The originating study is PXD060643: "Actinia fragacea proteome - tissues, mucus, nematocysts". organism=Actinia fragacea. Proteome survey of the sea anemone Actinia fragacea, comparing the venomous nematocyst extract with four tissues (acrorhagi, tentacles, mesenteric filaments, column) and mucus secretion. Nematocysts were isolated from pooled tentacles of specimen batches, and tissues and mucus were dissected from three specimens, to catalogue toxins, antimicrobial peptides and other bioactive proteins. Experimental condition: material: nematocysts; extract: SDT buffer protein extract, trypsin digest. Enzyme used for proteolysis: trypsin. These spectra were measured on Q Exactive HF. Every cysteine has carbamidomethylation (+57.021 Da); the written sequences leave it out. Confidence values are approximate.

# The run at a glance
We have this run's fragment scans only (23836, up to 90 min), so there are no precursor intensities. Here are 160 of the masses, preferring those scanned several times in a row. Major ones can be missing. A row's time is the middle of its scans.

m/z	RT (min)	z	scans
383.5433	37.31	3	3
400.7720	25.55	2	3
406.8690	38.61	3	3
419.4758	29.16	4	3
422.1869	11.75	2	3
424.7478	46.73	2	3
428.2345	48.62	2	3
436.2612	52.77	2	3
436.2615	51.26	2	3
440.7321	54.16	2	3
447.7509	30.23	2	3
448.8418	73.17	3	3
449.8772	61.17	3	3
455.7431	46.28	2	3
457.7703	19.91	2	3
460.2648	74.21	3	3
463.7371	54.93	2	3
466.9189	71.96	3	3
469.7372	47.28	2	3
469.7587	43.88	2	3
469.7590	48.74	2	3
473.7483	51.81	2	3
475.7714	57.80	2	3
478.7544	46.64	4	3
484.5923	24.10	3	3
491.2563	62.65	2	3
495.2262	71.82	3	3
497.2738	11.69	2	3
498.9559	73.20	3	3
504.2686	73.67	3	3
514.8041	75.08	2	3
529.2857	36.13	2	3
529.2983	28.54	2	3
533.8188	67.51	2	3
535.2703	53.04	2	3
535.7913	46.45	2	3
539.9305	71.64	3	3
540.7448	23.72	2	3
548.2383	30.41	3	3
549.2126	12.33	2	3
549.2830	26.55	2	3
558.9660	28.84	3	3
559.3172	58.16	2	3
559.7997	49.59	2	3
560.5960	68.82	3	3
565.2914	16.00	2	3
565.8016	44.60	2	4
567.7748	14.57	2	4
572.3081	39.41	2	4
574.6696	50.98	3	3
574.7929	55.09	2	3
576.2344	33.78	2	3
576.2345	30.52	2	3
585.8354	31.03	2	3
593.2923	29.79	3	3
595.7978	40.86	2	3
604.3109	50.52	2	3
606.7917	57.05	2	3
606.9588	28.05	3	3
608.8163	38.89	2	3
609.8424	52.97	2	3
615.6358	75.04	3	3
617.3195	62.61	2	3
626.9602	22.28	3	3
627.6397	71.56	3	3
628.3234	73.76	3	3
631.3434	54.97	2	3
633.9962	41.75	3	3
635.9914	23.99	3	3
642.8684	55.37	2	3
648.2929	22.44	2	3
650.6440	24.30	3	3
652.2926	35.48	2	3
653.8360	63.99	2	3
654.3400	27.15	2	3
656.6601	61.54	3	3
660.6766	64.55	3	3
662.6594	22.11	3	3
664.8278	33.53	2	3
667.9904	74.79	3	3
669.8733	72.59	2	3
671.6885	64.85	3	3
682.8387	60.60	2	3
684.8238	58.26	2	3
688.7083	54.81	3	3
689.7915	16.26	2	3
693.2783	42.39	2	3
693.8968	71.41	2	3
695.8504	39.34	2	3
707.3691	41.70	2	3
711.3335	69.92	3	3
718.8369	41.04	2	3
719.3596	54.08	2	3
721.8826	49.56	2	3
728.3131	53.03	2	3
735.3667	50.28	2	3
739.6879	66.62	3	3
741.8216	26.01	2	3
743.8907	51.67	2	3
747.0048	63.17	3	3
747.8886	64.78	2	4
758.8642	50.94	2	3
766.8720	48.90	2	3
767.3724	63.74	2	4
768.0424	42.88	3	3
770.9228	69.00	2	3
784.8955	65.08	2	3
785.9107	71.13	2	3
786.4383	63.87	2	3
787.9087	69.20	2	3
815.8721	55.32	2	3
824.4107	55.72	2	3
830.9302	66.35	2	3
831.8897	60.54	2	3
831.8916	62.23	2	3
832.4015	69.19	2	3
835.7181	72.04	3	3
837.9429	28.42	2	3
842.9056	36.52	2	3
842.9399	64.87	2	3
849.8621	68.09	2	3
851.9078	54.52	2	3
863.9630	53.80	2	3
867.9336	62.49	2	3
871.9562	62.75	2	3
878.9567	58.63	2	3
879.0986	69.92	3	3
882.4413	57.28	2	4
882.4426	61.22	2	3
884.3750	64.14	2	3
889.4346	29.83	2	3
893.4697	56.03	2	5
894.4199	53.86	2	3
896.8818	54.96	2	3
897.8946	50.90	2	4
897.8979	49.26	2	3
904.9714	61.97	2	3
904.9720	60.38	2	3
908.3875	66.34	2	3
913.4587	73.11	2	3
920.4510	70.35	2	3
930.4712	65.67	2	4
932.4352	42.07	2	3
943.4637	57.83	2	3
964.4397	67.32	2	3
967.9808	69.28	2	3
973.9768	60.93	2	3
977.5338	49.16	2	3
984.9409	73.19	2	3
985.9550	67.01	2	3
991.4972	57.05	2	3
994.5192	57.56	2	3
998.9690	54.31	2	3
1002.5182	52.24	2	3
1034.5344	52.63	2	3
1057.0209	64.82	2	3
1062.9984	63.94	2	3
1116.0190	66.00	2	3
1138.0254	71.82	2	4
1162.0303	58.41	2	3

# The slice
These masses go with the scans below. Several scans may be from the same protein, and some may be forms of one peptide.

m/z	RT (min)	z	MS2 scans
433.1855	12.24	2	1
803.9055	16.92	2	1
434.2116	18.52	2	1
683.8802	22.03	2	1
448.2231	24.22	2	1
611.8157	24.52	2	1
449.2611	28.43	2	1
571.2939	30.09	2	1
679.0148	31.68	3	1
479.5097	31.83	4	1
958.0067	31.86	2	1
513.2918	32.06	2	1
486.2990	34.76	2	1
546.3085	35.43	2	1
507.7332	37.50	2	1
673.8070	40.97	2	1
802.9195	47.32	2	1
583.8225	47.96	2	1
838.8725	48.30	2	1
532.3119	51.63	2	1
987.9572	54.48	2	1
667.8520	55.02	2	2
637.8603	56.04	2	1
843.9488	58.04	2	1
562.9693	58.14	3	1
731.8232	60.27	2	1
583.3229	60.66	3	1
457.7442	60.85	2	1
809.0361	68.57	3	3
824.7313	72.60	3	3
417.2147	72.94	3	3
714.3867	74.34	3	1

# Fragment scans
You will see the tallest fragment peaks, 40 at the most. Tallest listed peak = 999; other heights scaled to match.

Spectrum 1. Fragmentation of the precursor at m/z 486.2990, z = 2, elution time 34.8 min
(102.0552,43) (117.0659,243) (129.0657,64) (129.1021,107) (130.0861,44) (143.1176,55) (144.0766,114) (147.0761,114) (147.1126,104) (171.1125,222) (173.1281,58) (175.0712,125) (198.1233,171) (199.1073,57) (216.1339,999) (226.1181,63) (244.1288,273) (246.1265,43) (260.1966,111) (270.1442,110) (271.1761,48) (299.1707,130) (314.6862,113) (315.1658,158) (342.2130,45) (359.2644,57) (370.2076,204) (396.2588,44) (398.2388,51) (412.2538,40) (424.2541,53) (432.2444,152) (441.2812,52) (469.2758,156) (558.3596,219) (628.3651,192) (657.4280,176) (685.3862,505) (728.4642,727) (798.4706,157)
Sequences that fit: no reliable match

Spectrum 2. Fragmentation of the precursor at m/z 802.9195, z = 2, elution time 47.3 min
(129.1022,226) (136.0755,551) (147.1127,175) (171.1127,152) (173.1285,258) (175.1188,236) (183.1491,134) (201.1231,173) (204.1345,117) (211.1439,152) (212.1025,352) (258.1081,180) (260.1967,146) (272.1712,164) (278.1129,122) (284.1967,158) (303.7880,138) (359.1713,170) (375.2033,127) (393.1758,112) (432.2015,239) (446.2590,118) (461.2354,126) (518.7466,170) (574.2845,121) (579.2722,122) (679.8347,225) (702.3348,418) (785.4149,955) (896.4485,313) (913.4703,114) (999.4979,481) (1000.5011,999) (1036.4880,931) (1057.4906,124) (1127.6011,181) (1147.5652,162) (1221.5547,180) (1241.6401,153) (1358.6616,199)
Sequences that fit:
1. SLYNTLQPNIEQGK [0.99]
Protein: Myoferlin-like isoform X1 (LOC116291269, A0A6P8HEV5, Actinia tenebrosa)
Assignments:
129.1022	y(1)-H2O
136.0755	immonium Y
147.1127	y(1)
173.1285	a(2)
201.1231	b(2)
204.1345	y(2)
461.2354	y(4)
579.2722	b(5)
785.4149	y(7)
896.4485	y(8)-NH3
913.4703	y(8)
1127.6011	y(10)
1241.6401	y(11)

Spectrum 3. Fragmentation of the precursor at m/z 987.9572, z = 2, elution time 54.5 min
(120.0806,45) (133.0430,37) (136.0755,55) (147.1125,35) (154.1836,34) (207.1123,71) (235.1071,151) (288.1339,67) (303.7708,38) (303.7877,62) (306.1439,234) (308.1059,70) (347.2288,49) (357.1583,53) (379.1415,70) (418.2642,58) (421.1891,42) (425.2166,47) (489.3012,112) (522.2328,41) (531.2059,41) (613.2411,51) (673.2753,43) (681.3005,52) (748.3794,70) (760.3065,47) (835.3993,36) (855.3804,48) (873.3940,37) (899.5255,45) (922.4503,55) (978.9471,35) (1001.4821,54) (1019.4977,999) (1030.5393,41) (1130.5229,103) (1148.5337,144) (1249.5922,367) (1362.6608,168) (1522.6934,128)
Sequences that fit:
1. YAAFCLTEPSSGSDAASIK [0.99]
Protein: Very long-chain specific acyl-CoA dehydrogenase, mitochondrial (LOC116295518, A0A6P8HV19, Actinia tenebrosa)
Assignments:
120.0806	immonium F
133.0430	immonium C(cam)
136.0755	immonium Y
147.1125	y(1)
207.1123	a(2)
235.1071	b(2)
288.1339	b(3)-H2O
306.1439	b(3)
308.1059	internal-FC
347.2288	y(3)
379.1415	internal-AFC
418.2642	y(4)
421.1891	internal-FCL
489.3012	y(5)
522.2328	internal-FCLT
531.2059	internal-PSSGSD
613.2411	b(5)
748.3794	y(8)
922.4503	y(10)
978.9471	p-H2O++
1001.4821	y(11)-H2O
1019.4977	y(11)
1130.5229	y(12)-H2O
1148.5337	y(12)
1249.5922	y(13)
1362.6608	y(14)
1522.6934	y(15)

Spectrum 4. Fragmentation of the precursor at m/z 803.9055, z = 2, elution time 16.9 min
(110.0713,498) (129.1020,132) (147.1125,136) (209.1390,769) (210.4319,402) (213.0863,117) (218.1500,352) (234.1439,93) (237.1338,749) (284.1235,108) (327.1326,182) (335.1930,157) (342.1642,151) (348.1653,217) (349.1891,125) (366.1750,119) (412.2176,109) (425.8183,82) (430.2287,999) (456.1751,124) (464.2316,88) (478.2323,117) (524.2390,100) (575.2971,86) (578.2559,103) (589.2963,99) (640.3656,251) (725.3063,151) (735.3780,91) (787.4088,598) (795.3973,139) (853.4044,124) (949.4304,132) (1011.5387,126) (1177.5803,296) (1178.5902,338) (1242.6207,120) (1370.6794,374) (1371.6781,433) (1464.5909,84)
Sequences that fit:
1. HVETEEKNPLPDAK [0.99]
Protein: Microtubule-associated protein futsch-like (LOC116298974, A0A6P8ICI1, Actinia tenebrosa)
Assignments:
110.0713	immonium H
129.1020	y(1)-H2O
147.1125	y(1)
209.1390	a(2)
213.0863	internal-PD
218.1500	y(2)
237.1338	b(2)
284.1235	internal-PDA
348.1653	b(3)-H2O
366.1750	b(3)
412.2176	y(4)-H2O
430.2287	y(4)
524.2390	b(9)-NH3++
578.2559	b(5)-H2O
589.2963	b(10)++
640.3656	y(6)
725.3063	b(6)
735.3780	y(13)++
795.3973	p-NH3++
853.4044	b(7)
949.4304	b(8)-H2O
1011.5387	y(9)
1177.5803	b(10)
1178.5902	b(10) 13C
1370.6794	y(12)
1371.6781	y(12) 13C

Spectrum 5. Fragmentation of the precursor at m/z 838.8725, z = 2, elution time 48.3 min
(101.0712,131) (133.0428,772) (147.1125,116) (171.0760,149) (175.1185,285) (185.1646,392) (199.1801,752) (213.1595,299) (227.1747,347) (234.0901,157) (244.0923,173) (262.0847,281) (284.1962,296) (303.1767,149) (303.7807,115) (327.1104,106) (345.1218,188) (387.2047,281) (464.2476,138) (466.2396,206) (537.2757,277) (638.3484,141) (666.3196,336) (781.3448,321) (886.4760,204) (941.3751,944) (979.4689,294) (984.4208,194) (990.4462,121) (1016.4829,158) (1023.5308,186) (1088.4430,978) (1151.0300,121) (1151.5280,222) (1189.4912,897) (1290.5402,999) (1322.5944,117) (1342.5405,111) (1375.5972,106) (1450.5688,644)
Sequences that fit:
1. LLCTTFCDEAYQR [0.99]
Protein: Very long-chain specific acyl-CoA dehydrogenase, mitochondrial (LOC116295518, A0A6P8HV19, Actinia tenebrosa)
Assignments:
101.0712	immonium Q
133.0428	immonium C(cam)
175.1185	y(1)
199.1801	a(2)
227.1747	b(2)
234.0901	internal-CT-CO
262.0847	internal-CT
303.1767	y(2)
387.2047	b(3)
466.2396	y(3)
537.2757	y(4)
666.3196	y(5)
781.3448	y(6)
941.3751	y(7)
1088.4430	y(8)
1189.4912	y(9)
1290.5402	y(10)
1450.5688	y(11)

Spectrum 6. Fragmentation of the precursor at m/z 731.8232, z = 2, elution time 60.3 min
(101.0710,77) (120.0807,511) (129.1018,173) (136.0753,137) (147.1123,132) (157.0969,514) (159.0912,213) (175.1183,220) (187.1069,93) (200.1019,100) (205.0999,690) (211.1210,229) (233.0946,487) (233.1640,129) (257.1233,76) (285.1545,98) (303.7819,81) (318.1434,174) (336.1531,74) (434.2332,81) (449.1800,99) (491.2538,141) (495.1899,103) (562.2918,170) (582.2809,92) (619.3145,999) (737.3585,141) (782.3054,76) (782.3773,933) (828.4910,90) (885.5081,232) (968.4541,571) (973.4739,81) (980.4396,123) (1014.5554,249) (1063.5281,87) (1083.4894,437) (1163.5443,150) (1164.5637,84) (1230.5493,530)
Sequences that fit:
1. TMFDWYGAGTSAR [0.99]
Protein: Uncharacterized protein LOC116298327 (LOC116298327, A0A6P8ICA5, Actinia tenebrosa)
Assignments:
120.0807	immonium F
136.0753	immonium Y
159.0912	immonium W
175.1183	y(1)
205.0999	a(2)
233.0946	b(2)
434.2332	y(4)
449.1800	internal-FDW
491.2538	y(5)
495.1899	b(4)
562.2918	y(6)
619.3145	y(7)
782.3773	y(8)
968.4541	y(9)
1083.4894	y(10)
1230.5493	y(11)

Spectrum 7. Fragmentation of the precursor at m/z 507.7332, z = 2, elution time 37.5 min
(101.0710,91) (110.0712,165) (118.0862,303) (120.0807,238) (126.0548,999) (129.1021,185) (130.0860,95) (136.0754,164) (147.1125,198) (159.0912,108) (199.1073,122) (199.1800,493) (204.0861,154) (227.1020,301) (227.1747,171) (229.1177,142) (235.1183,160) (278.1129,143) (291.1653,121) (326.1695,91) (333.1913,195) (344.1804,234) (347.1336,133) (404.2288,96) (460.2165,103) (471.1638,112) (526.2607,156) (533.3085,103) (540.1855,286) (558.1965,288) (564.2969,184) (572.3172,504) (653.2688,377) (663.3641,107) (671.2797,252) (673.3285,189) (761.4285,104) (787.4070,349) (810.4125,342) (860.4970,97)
Sequences that fit:
1. SMDHSIPEV [0.99]
Protein: Syntenin-1-like (LOC116303745, A0A6P8IQJ3, Actinia tenebrosa)
Assignments:
110.0712	immonium H
118.0862	y(1)
229.1177	y(2)-H2O
326.1695	y(3)-H2O
344.1804	y(3)
471.1638	b(4)
540.1855	b(5)-H2O
558.1965	b(5)
653.2688	b(6)-H2O
671.2797	b(6)

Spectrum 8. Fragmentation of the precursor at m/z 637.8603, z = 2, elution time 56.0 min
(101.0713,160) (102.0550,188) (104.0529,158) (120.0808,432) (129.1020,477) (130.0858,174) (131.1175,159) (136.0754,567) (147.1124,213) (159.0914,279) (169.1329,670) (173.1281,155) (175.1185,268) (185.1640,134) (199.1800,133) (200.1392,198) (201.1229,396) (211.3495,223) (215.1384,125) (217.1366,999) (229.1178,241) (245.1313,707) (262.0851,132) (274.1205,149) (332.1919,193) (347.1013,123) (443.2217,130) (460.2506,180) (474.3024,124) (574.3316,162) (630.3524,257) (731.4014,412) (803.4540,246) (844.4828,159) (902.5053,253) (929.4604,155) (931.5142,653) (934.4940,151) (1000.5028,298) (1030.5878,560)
Sequences that fit:
1. LMVSLTGLQGAGK [0.99]
Protein: Very long-chain specific acyl-CoA dehydrogenase, mitochondrial (LOC116295518, A0A6P8HV19, Actinia tenebrosa)
Assignments:
101.0713	immonium Q
104.0529	immonium M
129.1020	y(1)-H2O
130.0858	y(1)-NH3
147.1124	y(1)
173.1281	internal-SL-CO
201.1229	internal-SL
215.1384	internal-LT
217.1366	a(2)
245.1313	b(2)
332.1919	y(4)
443.2217	y(5)-NH3
460.2506	y(5)
630.3524	y(7)
731.4014	y(8)
844.4828	y(9)
931.5142	y(10)
1030.5878	y(11)

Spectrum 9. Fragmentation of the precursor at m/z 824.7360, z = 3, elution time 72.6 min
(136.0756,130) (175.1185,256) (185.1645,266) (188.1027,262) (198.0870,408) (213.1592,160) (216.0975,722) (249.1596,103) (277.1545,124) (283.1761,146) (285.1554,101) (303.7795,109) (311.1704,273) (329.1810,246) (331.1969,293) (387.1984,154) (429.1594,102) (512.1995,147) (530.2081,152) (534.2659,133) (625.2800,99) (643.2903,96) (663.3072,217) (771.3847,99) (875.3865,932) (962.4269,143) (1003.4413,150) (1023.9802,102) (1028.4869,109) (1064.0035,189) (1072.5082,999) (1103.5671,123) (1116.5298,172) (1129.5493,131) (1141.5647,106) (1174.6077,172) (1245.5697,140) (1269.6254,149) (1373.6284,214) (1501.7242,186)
Sequences that fit:
1. NTLPSDETIKQELQPDEFPDR [0.99]
Protein: Microtubule-associated protein futsch-like (LOC116298974, A0A6P8ICI1, Actinia tenebrosa)
Assignments:
175.1185	y(1)
188.1027	a(2)
198.0870	b(2)-H2O
216.0975	b(2)
311.1704	b(3)-H2O
329.1810	b(3)
387.1984	y(3)
429.1594	internal-PSDE
530.2081	internal-PSDET
534.2659	y(4)
643.2903	internal-PSDETI
663.3072	y(5)
875.3865	y(7)
1003.4413	y(8)
1023.9802	y(17)++
1064.0035	y(18)-NH3++
1072.5082	y(18)++
1116.5298	y(9)
1245.5697	y(10)
1373.6284	y(11)
1501.7242	y(12)

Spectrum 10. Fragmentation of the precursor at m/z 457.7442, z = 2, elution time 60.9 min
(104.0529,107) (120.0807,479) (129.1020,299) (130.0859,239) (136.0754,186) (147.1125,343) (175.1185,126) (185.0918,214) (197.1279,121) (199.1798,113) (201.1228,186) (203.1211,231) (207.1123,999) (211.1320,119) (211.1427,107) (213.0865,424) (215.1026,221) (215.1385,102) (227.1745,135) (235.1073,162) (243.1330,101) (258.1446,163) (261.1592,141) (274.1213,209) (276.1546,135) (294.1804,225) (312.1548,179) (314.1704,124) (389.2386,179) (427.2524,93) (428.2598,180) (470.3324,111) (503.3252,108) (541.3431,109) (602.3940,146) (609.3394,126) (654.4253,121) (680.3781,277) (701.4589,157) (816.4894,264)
Sequences that fit:
1. SFAMALFK [0.98]
Protein: Very long-chain specific acyl-CoA dehydrogenase, mitochondrial (LOC116295518, A0A6P8HV19, Actinia tenebrosa)
Assignments:
104.0529	immonium M
120.0807	immonium F
129.1020	y(1)-H2O
130.0859	y(1)-NH3
147.1125	y(1)
207.1123	a(2)
235.1073	b(2)
274.1213	internal-AMA
294.1804	y(2)
609.3394	y(5)
680.3781	y(6)

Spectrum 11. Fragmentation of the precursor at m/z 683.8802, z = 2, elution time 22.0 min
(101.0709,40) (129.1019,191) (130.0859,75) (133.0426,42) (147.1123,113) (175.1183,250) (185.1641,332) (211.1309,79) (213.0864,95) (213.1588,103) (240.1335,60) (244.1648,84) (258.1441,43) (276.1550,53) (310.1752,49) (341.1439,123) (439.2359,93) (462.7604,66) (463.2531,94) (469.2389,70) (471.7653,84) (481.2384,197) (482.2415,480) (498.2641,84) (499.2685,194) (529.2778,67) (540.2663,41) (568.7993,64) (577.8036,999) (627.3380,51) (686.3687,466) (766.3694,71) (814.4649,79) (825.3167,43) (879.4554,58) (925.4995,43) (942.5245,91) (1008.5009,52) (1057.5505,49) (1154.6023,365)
Sequences that fit:
1. LVPDQKPAEIEK [0.99]
Protein: Cytosolic non-specific dipeptidase-like isoform X1 (LOC116307316, A0A6P8J1E9, Actinia tenebrosa)
Assignments:
101.0709	immonium Q
129.1019	y(1)-H2O
130.0859	y(1)-NH3
147.1123	y(1)
185.1641	a(2)
213.0864	internal-PD
213.1588	b(2)
258.1441	y(2)-H2O
276.1550	y(2)
341.1439	internal-PDQ
462.7604	y(8)-H2O++
463.2531	y(8)-NH3++
469.2389	internal-PDQK
471.7653	y(8)++
529.2778	y(9)++
540.2663	internal-PAEIE
568.7993	y(10)-H2O++
577.8036	y(10)++
627.3380	y(11)++
686.3687	y(6)
814.4649	y(7)
925.4995	y(8)-NH3
942.5245	y(8)
1057.5505	y(9)
1154.6023	y(10)

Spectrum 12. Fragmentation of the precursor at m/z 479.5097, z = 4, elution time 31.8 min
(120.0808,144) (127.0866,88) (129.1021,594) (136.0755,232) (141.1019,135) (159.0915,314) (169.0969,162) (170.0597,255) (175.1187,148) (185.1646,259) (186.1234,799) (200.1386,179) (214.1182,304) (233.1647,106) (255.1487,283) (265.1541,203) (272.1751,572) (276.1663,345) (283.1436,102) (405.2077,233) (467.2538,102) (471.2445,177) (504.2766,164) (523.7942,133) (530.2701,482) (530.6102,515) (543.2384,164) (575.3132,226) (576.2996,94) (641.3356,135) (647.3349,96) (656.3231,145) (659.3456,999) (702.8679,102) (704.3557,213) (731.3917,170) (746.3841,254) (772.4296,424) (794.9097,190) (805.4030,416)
Sequences that fit:
1. NVIPSKDDIKTEAVETR [0.99]
Protein: Microtubule-associated protein futsch-like (LOC116298974, A0A6P8ICI1, Actinia tenebrosa)
Assignments:
175.1187	y(1)
186.1234	a(2)
214.1182	b(2)
276.1663	y(2)
405.2077	y(3)
467.2538	y(8)++
504.2766	y(4)
523.7942	y(9)++
543.2384	internal-PSKDD
575.3132	y(5)
656.3231	internal-PSKDDI
702.8679	y(12)++
704.3557	y(6)
746.3841	y(13)++
794.9097	y(14)++
805.4030	y(7)

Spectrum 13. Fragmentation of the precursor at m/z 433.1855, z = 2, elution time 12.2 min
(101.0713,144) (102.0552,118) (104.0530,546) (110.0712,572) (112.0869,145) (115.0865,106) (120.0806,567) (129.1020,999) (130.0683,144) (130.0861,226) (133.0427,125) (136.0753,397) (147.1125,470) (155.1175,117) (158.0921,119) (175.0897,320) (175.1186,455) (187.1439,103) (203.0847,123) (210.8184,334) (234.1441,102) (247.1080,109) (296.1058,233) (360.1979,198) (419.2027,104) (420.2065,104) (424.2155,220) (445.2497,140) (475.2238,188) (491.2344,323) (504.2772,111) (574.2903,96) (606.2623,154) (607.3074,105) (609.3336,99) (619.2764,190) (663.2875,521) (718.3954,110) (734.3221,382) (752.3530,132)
Sequences that fit:
1. MAGDMANR [0.99]
Protein: Proliferation-associated protein 2G4-like (LOC116288113, A0A6P8HDR9, Actinia tenebrosa)
Assignments:
104.0530	immonium M
112.0869	immonium R-NH3
158.0921	y(1)-NH3
175.0897	a(2)
175.1186	y(1)
203.0847	b(2)
360.1979	y(3)
491.2344	y(4)
606.2623	y(5)
663.2875	y(6)
734.3221	y(7)

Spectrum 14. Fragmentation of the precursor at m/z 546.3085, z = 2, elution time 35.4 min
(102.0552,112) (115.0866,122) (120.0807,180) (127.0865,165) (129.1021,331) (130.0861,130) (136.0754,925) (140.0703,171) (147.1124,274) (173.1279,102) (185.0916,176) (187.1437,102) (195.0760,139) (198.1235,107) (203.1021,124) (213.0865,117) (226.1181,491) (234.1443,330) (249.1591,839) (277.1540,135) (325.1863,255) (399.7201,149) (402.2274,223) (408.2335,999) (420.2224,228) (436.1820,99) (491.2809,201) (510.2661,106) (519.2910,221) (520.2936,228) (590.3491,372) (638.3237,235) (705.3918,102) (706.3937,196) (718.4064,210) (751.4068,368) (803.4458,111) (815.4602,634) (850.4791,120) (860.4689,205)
Sequences that fit:
1. YLPQVSVASK [0.99]
Protein: Very long-chain specific acyl-CoA dehydrogenase, mitochondrial (LOC116295518, A0A6P8HV19, Actinia tenebrosa)
Assignments:
129.1021	y(1)-H2O
130.0861	y(1)-NH3
136.0754	immonium Y
147.1124	y(1)
198.1235	internal-PQ-CO
226.1181	internal-PQ
234.1443	y(2)
249.1591	a(2)
277.1540	b(2)
325.1863	internal-PQV
399.7201	y(8)-NH3++
408.2335	y(8)++
491.2809	y(5)
590.3491	y(6)
718.4064	y(7)
815.4602	y(8)

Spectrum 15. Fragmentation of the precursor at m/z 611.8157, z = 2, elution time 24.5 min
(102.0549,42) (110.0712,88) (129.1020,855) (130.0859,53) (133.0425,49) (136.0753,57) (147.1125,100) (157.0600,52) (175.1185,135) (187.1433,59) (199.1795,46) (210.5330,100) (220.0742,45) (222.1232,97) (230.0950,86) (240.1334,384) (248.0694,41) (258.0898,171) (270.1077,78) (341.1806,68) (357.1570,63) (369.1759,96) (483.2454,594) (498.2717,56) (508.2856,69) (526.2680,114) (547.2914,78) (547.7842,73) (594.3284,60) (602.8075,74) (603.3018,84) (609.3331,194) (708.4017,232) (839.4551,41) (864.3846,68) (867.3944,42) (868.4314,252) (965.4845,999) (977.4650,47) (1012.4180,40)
Sequences that fit:
1. EKPCVTYGLR [0.99]
Protein: Cytosolic non-specific dipeptidase-like isoform X1 (LOC116307316, A0A6P8J1E9, Actinia tenebrosa)
Assignments:
102.0549	a(1)
133.0425	immonium C(cam)
136.0753	immonium Y
175.1185	y(1)
230.0950	internal-PC-CO
240.1334	b(2)-H2O
258.0898	internal-PC
357.1570	internal-PCV
483.2454	y(8)++
508.2856	y(4)
547.2914	y(9)++
602.8075	p-H2O++
603.3018	p-NH3++
609.3331	y(5)
708.4017	y(6)
868.4314	y(7)
965.4845	y(8)

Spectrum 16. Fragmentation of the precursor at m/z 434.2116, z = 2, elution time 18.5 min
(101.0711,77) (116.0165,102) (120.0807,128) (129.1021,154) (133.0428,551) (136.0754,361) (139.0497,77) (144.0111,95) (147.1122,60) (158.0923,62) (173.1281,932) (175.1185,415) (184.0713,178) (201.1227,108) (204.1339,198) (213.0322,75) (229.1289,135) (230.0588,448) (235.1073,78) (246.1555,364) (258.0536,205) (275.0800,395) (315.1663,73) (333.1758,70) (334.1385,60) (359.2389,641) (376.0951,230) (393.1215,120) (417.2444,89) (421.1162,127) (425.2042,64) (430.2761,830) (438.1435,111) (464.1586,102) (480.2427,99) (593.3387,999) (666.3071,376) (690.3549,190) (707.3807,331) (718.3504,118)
Sequences that fit:
1. CNYAIAR [0.99]
Protein: Uncharacterized protein LOC116296995 (LOC116296995, A0A6P8I8J6, Actinia tenebrosa)
Assignments:
133.0428	a(1)
136.0754	immonium Y
158.0923	y(1)-NH3
175.1185	y(1)
229.1289	y(2)-NH3
235.1073	internal-YA
246.1555	y(2)
258.0536	b(2)-NH3
275.0800	b(2)
359.2389	y(3)
421.1162	b(3)-NH3
425.2042	p-H2O++
430.2761	y(4)
438.1435	b(3)
593.3387	y(5)
690.3549	y(6)-NH3
707.3807	y(6)

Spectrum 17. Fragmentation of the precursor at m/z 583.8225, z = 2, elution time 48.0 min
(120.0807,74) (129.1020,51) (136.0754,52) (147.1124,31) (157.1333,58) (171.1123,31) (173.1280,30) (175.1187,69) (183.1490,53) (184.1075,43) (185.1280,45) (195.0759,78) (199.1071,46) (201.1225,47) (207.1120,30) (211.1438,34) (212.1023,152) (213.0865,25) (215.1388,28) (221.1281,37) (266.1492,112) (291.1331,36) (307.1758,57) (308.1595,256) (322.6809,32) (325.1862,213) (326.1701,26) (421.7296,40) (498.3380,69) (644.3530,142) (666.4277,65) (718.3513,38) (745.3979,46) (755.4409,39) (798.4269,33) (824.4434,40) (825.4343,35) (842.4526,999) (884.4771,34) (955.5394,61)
Sequences that fit:
1. NPLPTPQMLR [0.99]
Protein: Microtubule-associated protein futsch-like (LOC116298974, A0A6P8ICI1, Actinia tenebrosa)
Assignments:
171.1123	internal-PT-CO
175.1187	y(1)
183.1490	internal-PL-CO
184.1075	a(2)
195.0759	b(2)-NH3
199.1071	internal-PT
211.1438	internal-PL
212.1023	b(2)
307.1758	b(3)-H2O
308.1595	b(3)-NH3
322.6809	y(5)++
325.1862	b(3)
421.7296	y(7)++
644.3530	y(5)
745.3979	y(6)
824.4434	y(7)-H2O
825.4343	y(7)-NH3
842.4526	y(7)
955.5394	y(8)

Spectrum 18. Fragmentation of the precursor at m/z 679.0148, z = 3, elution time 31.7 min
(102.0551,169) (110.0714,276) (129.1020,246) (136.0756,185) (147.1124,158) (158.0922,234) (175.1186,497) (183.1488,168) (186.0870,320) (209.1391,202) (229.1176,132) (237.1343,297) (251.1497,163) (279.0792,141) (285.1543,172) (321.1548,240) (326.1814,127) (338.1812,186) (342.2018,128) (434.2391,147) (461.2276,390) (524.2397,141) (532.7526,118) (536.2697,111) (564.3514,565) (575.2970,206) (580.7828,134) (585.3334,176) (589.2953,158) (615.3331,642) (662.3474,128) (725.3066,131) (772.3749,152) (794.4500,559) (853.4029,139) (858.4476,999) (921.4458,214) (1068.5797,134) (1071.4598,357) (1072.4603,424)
Sequences that fit:
1. HVETEEKNPLPTPQM(+15.99)LR [0.90]
Protein: Microtubule-associated protein futsch-like (LOC116298974, A0A6P8ICI1, Actinia tenebrosa)
Assignments:
102.0551	immonium E
110.0714	immonium H
158.0922	y(1)-NH3
175.1186	y(1)
209.1391	a(2)
237.1343	b(2)
338.1812	a(3)
524.2397	b(9)-NH3++
532.7526	b(9)++
580.7828	b(10)-NH3++
589.2953	b(10)++
725.3066	b(6)
794.4500	y(7)-CH4SO
853.4029	b(7)
858.4476	y(7)
1068.5797	y(9)

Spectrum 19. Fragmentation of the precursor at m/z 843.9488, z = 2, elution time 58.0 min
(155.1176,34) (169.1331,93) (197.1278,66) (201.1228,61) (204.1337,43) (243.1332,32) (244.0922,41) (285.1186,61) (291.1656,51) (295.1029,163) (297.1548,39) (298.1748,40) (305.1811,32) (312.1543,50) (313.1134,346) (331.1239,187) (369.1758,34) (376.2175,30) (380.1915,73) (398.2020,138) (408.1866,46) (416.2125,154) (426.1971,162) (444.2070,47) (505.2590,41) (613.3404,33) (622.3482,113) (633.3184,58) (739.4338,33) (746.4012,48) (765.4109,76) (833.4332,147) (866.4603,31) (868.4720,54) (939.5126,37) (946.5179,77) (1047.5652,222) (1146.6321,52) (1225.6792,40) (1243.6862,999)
Sequences that fit:
1. EGGSIPVTLSLQEATGK [0.99]
Protein: Cytosolic non-specific dipeptidase-like isoform X1 (LOC116307316, A0A6P8J1E9, Actinia tenebrosa)
Assignments:
169.1331	internal-PV-CO
197.1278	internal-PV
201.1228	internal-SI
204.1337	y(2)
244.0922	b(3)
298.1748	internal-SIP
305.1811	y(3)
313.1134	b(4)-H2O
331.1239	b(4)
376.2175	y(4)
416.2125	a(5)
426.1971	b(5)-H2O
444.2070	b(5)
505.2590	y(5)
613.3404	y(12)-H2O++
622.3482	y(12)++
633.3184	y(6)
746.4012	y(7)
833.4332	y(8)
946.5179	y(9)
1047.5652	y(10)
1146.6321	y(11)
1225.6792	y(12)-H2O
1243.6862	y(12)

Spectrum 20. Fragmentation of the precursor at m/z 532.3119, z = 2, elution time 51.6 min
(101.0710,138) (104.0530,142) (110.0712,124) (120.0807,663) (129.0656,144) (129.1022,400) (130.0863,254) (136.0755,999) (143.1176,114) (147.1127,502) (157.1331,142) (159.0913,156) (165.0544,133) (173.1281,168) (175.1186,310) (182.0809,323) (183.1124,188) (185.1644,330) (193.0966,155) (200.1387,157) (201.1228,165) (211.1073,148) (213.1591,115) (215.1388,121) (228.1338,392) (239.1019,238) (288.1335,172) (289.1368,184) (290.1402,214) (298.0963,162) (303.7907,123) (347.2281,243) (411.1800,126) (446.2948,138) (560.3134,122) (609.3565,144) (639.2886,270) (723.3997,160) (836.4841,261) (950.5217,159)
Sequences that fit:
1. LNLNYVSLK [0.99]
Protein: Cytoskeleton-associated protein 5-like (LOC116302090, A0A6P8IJR5, Actinia tenebrosa)
Assignments:
129.1022	y(1)-H2O
130.0863	y(1)-NH3
136.0755	immonium Y
147.1127	y(1)
200.1387	a(2)
211.1073	b(2)-NH3
215.1388	y(4)-NH3++
228.1338	b(2)
347.2281	y(3)
446.2948	y(4)
609.3565	y(5)
723.3997	y(6)
836.4841	y(7)
950.5217	y(8)

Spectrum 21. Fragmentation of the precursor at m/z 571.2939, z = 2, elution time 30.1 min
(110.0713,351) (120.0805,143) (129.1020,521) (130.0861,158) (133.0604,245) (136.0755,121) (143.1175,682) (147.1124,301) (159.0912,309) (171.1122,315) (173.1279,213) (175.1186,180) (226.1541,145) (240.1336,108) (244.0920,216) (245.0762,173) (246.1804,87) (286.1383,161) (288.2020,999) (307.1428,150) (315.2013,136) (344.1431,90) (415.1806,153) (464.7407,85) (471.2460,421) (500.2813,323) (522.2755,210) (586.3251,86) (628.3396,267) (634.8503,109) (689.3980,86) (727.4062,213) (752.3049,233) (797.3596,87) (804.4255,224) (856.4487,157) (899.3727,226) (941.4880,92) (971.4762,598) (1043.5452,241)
Sequences that fit:
1. AVDEVQPDLR [0.99]
Protein: Vacuolar protein sorting-associated protein 28 homolog (LOC116287306, A0A6P8HBG2, Actinia tenebrosa)
Assignments:
143.1175	a(2)
171.1122	b(2)
175.1186	y(1)
245.0762	internal-DE
286.1383	b(3)
288.2020	y(2)
344.1431	internal-VDE
415.1806	b(4)
500.2813	y(4)
628.3396	y(5)
727.4062	y(6)
856.4487	y(7)
971.4762	y(8)
Probably co-isolated: SLHDAICVVK, charge 2, m/z 571.31; its peaks: y(1) 147.1124, y(2) 246.1804, y(6) 689.3980, b(7) 797.3596, y(7) 804.4255, y(8) 941.4880

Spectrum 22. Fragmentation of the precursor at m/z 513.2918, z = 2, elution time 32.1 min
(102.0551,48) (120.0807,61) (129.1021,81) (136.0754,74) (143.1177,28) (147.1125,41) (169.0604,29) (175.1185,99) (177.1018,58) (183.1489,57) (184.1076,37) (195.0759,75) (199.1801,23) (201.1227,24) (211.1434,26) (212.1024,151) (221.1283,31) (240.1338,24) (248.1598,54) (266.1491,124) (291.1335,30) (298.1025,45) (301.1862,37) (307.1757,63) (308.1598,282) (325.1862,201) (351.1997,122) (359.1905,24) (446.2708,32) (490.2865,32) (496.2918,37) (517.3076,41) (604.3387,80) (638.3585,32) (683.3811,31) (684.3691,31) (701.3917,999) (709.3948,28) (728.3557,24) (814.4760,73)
Sequences that fit:
1. NPLPSAGTLR [0.99]
Protein: Microtubule-associated protein futsch-like (LOC116298974, A0A6P8ICI1, Actinia tenebrosa)
Assignments:
175.1185	y(1)
183.1489	internal-PL-CO
184.1076	a(2)
195.0759	b(2)-NH3
211.1434	internal-PL
212.1024	b(2)
307.1757	b(3)-H2O
308.1598	b(3)-NH3
325.1862	b(3)
351.1997	y(7)++
446.2708	y(4)
517.3076	y(5)
604.3387	y(6)
683.3811	y(7)-H2O
684.3691	y(7)-NH3
701.3917	y(7)
814.4760	y(8)

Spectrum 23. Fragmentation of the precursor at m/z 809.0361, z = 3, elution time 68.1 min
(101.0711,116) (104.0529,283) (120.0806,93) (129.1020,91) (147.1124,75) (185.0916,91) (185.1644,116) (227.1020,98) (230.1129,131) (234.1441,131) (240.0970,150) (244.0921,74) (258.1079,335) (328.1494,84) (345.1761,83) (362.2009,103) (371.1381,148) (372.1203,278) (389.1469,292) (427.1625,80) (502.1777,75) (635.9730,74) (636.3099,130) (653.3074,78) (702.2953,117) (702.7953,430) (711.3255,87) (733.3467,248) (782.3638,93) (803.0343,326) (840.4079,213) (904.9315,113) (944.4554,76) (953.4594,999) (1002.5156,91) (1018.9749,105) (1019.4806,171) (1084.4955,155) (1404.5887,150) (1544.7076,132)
Sequences that fit:
1. QEMMPETLPDRSEVASFDQSK [0.99]
Protein: Microtubule-associated protein futsch-like (LOC116298974, A0A6P8ICI1, Actinia tenebrosa)
Assignments:
101.0711	a(1)
104.0529	immonium M
120.0806	immonium F
129.1020	y(1)-H2O
147.1124	y(1)
227.1020	internal-PE
230.1129	a(2)
234.1441	y(2)
240.0970	b(2)-H2O
244.0921	internal-DQ
258.1079	b(2)
328.1494	internal-PET
345.1761	y(3)-NH3
362.2009	y(3)
371.1381	b(3)-H2O
372.1203	b(3)-NH3
389.1469	b(3)
502.1777	b(4)-H2O
653.3074	internal-PETLPD
711.3255	y(6)
733.3467	y(13)++
782.3638	y(7)
803.0343	p-H2O+++
840.4079	y(15)++
904.9315	y(16)++
944.4554	y(17)-H2O++
953.4594	y(17)++
1018.9749	y(18)++
1019.4806	y(18)++ 13C
1084.4955	y(19)++

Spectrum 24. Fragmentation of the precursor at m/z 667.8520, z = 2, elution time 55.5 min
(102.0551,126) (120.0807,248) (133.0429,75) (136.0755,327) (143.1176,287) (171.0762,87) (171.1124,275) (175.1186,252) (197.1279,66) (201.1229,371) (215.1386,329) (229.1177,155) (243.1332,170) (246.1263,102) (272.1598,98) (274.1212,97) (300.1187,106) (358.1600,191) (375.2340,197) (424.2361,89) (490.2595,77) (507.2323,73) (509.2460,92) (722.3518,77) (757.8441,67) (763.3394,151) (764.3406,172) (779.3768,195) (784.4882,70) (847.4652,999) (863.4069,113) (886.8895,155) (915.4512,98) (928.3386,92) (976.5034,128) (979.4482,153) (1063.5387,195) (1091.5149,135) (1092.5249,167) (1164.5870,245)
Sequences that fit:
1. AVTSEPFLDISR [0.99]
Protein: BTB/POZ domain-containing protein 6-B-like (LOC116302007, A0A6P8IJH4, Actinia tenebrosa)
Assignments:
102.0551	immonium E
120.0807	immonium F
143.1176	a(2)
171.1124	b(2)
175.1186	y(1)
201.1229	internal-VT
229.1177	internal-LD
272.1598	b(3)
375.2340	y(3)
424.2361	y(7)++
490.2595	y(4)
847.4652	y(7)
976.5034	y(8)
1063.5387	y(9)
1164.5870	y(10)

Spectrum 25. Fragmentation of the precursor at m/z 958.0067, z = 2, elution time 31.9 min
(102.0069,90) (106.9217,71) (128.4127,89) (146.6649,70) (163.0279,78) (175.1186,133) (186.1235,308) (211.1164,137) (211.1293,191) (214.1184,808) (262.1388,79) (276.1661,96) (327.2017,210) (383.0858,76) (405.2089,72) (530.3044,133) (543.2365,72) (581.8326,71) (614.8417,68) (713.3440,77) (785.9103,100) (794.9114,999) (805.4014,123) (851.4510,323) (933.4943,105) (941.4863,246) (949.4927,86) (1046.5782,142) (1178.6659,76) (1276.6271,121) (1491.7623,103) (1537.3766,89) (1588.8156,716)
The same neutral mass as scan 12, at another charge and at about the same time. Recurring here: scan 12's b(2), y(1), y(2), y(3), y(7) and y(14)++.
Sequences that fit:
1. NVIPSKDDIKTEAVETR [0.99]
Protein: Microtubule-associated protein futsch-like (LOC116298974, A0A6P8ICI1, Actinia tenebrosa)
Assignments:
175.1186	y(1)
186.1235	a(2)
214.1184	b(2)
276.1661	y(2)
327.2017	b(3)
405.2089	y(3)
543.2365	internal-PSKDD
785.9103	y(14)-H2O++
794.9114	y(14)++
805.4014	y(7)
851.4510	y(15)++
933.4943	y(8)
949.4927	p-NH3++
1046.5782	y(9)
1276.6271	y(11)
1491.7623	y(13)
1588.8156	y(14)

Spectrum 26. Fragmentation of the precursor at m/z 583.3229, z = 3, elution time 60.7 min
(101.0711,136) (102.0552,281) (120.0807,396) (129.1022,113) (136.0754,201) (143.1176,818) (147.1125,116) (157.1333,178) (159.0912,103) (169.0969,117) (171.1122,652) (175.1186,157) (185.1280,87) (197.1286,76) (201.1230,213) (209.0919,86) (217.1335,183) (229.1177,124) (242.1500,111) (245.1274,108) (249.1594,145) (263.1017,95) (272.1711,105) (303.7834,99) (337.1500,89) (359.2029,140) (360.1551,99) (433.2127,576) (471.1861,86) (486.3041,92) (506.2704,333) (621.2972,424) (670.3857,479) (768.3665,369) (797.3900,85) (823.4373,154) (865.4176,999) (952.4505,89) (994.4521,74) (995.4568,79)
Sequences that fit:
1. QPQFPAQPAIPSPLTR [0.90]
Protein: ELAV-like protein 1-B (LOC116299148, A0A6P8IDN6, Actinia tenebrosa)
Assignments:
101.0711	a(1)
120.0807	immonium F
175.1186	y(1)
209.0919	b(2)-NH3
337.1500	b(3)-NH3
486.3041	y(4)
670.3857	y(6)
797.3900	b(7)
Probably co-isolated: GLEPFDFSPR, charge 2, m/z 582.79; its peaks: b(2) 171.1122, y(2) 272.1711, y(3) 359.2029, y(4) 506.2704, y(5) 621.2972, y(6) 768.3665, y(7) 865.4176

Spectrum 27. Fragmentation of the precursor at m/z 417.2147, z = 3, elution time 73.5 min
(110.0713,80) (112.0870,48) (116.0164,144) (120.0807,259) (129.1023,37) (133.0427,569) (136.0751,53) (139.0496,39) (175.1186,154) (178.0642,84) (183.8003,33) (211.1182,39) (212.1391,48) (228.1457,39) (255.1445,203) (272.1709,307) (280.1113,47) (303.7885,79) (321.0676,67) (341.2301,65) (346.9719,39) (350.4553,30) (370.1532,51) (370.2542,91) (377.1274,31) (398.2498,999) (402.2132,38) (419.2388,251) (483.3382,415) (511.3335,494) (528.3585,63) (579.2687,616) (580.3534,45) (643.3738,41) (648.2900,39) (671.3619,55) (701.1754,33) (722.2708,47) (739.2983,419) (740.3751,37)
Sequences that fit: unknown

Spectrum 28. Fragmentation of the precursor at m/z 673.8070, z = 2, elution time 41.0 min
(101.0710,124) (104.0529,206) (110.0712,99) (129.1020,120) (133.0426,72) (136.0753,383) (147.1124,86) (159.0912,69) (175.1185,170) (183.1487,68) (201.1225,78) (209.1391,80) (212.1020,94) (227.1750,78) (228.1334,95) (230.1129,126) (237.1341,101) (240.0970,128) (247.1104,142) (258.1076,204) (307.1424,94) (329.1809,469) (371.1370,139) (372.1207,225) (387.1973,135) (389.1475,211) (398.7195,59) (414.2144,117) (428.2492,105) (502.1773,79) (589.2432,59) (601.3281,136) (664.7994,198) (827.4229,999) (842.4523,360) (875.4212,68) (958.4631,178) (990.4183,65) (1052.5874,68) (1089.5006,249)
Against scan 23, the neutral mass is about 1078.49 Da lighter. The peaks in common include that scan's b(2) and b(3). Moved by the same mass, divided by the ion's charge: scan 23's y(17)++ to 414.2144 (y(7)++ here).
Sequences that fit:
1. QEMMPETLPDR [0.99]
Protein: Microtubule-associated protein futsch-like (LOC116298974, A0A6P8ICI1, Actinia tenebrosa)
Assignments:
101.0710	a(1)
104.0529	immonium M
175.1185	y(1)
230.1129	a(2)
240.0970	b(2)-H2O
258.1076	b(2)
371.1370	b(3)-H2O
372.1207	b(3)-NH3
387.1973	y(3)
389.1475	b(3)
414.2144	y(7)++
502.1773	b(4)-H2O
601.3281	y(5)
664.7994	p-H2O++
827.4229	y(7)
958.4631	y(8)
1089.5006	y(9)

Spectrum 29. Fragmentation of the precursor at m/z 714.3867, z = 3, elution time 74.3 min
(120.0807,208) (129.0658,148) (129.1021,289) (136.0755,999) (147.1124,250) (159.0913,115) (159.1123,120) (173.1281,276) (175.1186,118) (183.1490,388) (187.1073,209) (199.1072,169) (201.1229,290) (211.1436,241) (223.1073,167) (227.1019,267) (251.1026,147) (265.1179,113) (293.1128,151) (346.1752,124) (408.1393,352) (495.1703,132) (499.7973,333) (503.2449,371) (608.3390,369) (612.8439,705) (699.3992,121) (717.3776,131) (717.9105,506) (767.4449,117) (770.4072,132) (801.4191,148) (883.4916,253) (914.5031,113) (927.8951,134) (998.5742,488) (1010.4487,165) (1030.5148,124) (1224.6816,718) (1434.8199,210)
Sequences that fit:
1. KLGATVELADIGQQTLPDGSK [0.90]
Protein: Cytosolic non-specific dipeptidase-like isoform X1 (LOC116307316, A0A6P8J1E9, Actinia tenebrosa)
Assignments:
129.1021	y(1)-H2O
147.1124	y(1)
503.2449	y(5)
699.3992	b(7)
717.3776	y(7)
1030.5148	y(10)

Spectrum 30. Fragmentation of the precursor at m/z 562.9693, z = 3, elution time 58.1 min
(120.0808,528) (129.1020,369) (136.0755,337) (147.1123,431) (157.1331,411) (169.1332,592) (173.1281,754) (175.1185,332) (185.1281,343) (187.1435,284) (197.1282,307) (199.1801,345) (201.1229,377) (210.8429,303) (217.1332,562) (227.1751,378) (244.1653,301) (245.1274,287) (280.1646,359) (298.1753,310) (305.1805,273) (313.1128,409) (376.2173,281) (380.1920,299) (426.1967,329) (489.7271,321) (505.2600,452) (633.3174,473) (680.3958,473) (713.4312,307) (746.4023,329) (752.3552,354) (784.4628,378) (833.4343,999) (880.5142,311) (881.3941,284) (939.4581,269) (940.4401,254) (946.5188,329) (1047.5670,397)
The same neutral mass as scan 19, at another charge and at about the same time. Shared peaks include scan 19's y(3), y(4), y(5), y(6), y(7), y(8), y(9) and y(10).
Sequences that fit:
1. EGGSIPVTLSLQEATGK [0.99]
Protein: Cytosolic non-specific dipeptidase-like isoform X1 (LOC116307316, A0A6P8J1E9, Actinia tenebrosa)
Assignments:
129.1020	y(1)-H2O
147.1123	y(1)
280.1646	internal-SIP-H2O
298.1753	internal-SIP
305.1805	y(3)
313.1128	b(4)-H2O
376.2173	y(4)
426.1967	b(5)-H2O
505.2600	y(5)
633.3174	y(6)
746.4023	y(7)
833.4343	y(8)
946.5188	y(9)
1047.5670	y(10)

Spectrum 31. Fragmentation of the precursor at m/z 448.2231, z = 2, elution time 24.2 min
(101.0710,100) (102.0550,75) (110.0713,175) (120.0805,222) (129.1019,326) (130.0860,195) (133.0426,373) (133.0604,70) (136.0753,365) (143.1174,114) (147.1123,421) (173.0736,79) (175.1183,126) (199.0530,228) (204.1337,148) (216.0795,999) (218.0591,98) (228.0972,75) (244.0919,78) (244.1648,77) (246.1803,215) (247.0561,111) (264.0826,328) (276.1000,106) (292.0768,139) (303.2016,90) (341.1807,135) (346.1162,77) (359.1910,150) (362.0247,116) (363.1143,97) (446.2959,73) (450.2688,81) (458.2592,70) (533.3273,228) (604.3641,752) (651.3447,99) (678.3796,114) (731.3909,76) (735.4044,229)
Sequences that fit:
1. CMASSLVK [0.99]
Protein: Syntenin-1-like (LOC116303745, A0A6P8IQJ3, Actinia tenebrosa)
Assignments:
129.1019	y(1)-H2O
130.0860	y(1)-NH3
133.0426	a(1)
147.1123	y(1)
246.1803	y(2)
264.0826	a(2)
292.0768	b(2)
359.1910	internal-ASSL
363.1143	b(3)
446.2959	y(4)
533.3273	y(5)
604.3641	y(6)
735.4044	y(7)

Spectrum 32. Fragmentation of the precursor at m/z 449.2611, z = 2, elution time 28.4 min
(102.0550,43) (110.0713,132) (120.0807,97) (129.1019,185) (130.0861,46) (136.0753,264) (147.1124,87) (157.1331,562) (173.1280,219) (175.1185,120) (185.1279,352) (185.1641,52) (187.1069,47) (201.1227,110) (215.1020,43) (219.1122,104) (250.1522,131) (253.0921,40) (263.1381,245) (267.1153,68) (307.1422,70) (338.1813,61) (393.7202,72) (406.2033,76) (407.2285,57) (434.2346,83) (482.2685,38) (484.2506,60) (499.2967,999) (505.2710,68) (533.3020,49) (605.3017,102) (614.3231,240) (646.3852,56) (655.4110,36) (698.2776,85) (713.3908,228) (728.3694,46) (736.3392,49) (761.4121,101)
Sequences that fit:
1. ALVDPVQR [0.98]
Protein: Very long-chain specific acyl-CoA dehydrogenase, mitochondrial (LOC116295518, A0A6P8HV19, Actinia tenebrosa)
Assignments:
157.1331	a(2)
175.1185	y(1)
185.1279	b(2)
187.1069	internal-VD-CO
215.1020	internal-VD
250.1522	y(4)++
482.2685	y(4)-NH3
499.2967	y(4)
614.3231	y(5)
713.3908	y(6)

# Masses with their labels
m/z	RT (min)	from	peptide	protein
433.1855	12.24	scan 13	MAGDMANR	Proliferation-associated protein 2G4-like (A0A6P8HDR9)
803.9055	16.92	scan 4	HVETEEKNPLPDAK	Microtubule-associated protein futsch-like (A0A6P8ICI1)
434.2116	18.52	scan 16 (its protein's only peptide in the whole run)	CNYAIAR	Uncharacterized protein LOC116296995 (A0A6P8I8J6) (rests on one peptide)
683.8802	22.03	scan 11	LVPDQKPAEIEK	Cytosolic non-specific dipeptidase-like isoform X1 (A0A6P8J1E9)
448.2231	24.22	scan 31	CMASSLVK	Syntenin-1-like (A0A6P8IQJ3)
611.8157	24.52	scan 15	EKPCVTYGLR	Cytosolic non-specific dipeptidase-like isoform X1 (A0A6P8J1E9)
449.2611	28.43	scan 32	ALVDPVQR	Very long-chain specific acyl-CoA dehydrogenase, mitochondrial (A0A6P8HV19)
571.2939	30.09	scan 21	AVDEVQPDLR	Vacuolar protein sorting-associated protein 28 homolog (A0A6P8HBG2)
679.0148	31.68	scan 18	HVETEEKNPLPTPQM(+15.99)LR	Microtubule-associated protein futsch-like (A0A6P8ICI1)
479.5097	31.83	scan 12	NVIPSKDDIKTEAVETR	Microtubule-associated protein futsch-like (A0A6P8ICI1)
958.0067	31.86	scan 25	NVIPSKDDIKTEAVETR	Microtubule-associated protein futsch-like (A0A6P8ICI1)
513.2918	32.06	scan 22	NPLPSAGTLR	Microtubule-associated protein futsch-like (A0A6P8ICI1)
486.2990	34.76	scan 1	not assigned	-
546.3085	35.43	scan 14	YLPQVSVASK	Very long-chain specific acyl-CoA dehydrogenase, mitochondrial (A0A6P8HV19)
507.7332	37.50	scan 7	SMDHSIPEV	Syntenin-1-like (A0A6P8IQJ3)
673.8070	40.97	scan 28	QEMMPETLPDR	Microtubule-associated protein futsch-like (A0A6P8ICI1)
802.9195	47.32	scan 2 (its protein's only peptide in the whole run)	SLYNTLQPNIEQGK	Myoferlin-like isoform X1 (A0A6P8HEV5) (rests on one peptide)
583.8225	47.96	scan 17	NPLPTPQMLR	Microtubule-associated protein futsch-like (A0A6P8ICI1)
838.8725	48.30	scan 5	LLCTTFCDEAYQR	Very long-chain specific acyl-CoA dehydrogenase, mitochondrial (A0A6P8HV19)
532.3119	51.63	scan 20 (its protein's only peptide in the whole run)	LNLNYVSLK	Cytoskeleton-associated protein 5-like (A0A6P8IJR5) (rests on one peptide)
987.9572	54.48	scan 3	YAAFCLTEPSSGSDAASIK	Very long-chain specific acyl-CoA dehydrogenase, mitochondrial (A0A6P8HV19)
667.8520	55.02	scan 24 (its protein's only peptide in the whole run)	AVTSEPFLDISR	BTB/POZ domain-containing protein 6-B-like (A0A6P8IJH4) (rests on one peptide)
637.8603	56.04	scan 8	LMVSLTGLQGAGK	Very long-chain specific acyl-CoA dehydrogenase, mitochondrial (A0A6P8HV19)
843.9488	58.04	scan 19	EGGSIPVTLSLQEATGK	Cytosolic non-specific dipeptidase-like isoform X1 (A0A6P8J1E9)
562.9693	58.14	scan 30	EGGSIPVTLSLQEATGK	Cytosolic non-specific dipeptidase-like isoform X1 (A0A6P8J1E9)
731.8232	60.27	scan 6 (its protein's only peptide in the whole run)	TMFDWYGAGTSAR	Uncharacterized protein LOC116298327 (A0A6P8ICA5) (rests on one peptide)
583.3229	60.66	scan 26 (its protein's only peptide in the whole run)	QPQFPAQPAIPSPLTR	ELAV-like protein 1-B (A0A6P8IDN6) (rests on one peptide)
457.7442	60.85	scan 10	SFAMALFK	Very long-chain specific acyl-CoA dehydrogenase, mitochondrial (A0A6P8HV19)
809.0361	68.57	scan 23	QEMMPETLPDRSEVASFDQSK	Microtubule-associated protein futsch-like (A0A6P8ICI1)
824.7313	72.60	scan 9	NTLPSDETIKQELQPDEFPDR	Microtubule-associated protein futsch-like (A0A6P8ICI1)
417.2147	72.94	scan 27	not assigned	-
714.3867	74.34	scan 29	KLGATVELADIGQQTLPDGSK	Cytosolic non-specific dipeptidase-like isoform X1 (A0A6P8J1E9)

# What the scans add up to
- Scans 3, 5, 8, 10, 14 and 32: 6 peptides of Very long-chain specific acyl-CoA dehydrogenase, mitochondrial (LOC116295518, A0A6P8HV19, Actinia tenebrosa). These scans cover residues 54-61, 86-93, 183-211, 452-464 and 582-594 of its 635 residues.
- Scans 4, 9, 12, 17, 18, 22, 23, 25 and 28: 8 peptides of Microtubule-associated protein futsch-like (LOC116298974, A0A6P8ICI1, Actinia tenebrosa). These scans cover residues 28-48, 174-190, 257-287, 297-313 and 326-339 of its 348 residues.
- Scans 7 and 31: 2 peptides of Syntenin-1-like (LOC116303745, A0A6P8IQJ3, Actinia tenebrosa). These scans cover residues 286-293 and 295-303 of its 303 residues.
- Scans 11, 15, 19, 29 and 30: 4 peptides of Cytosolic non-specific dipeptidase-like isoform X1 (LOC116307316, A0A6P8J1E9, Actinia tenebrosa). These scans cover residues 56-76, 204-213, 346-357 and 416-432 of its 475 residues.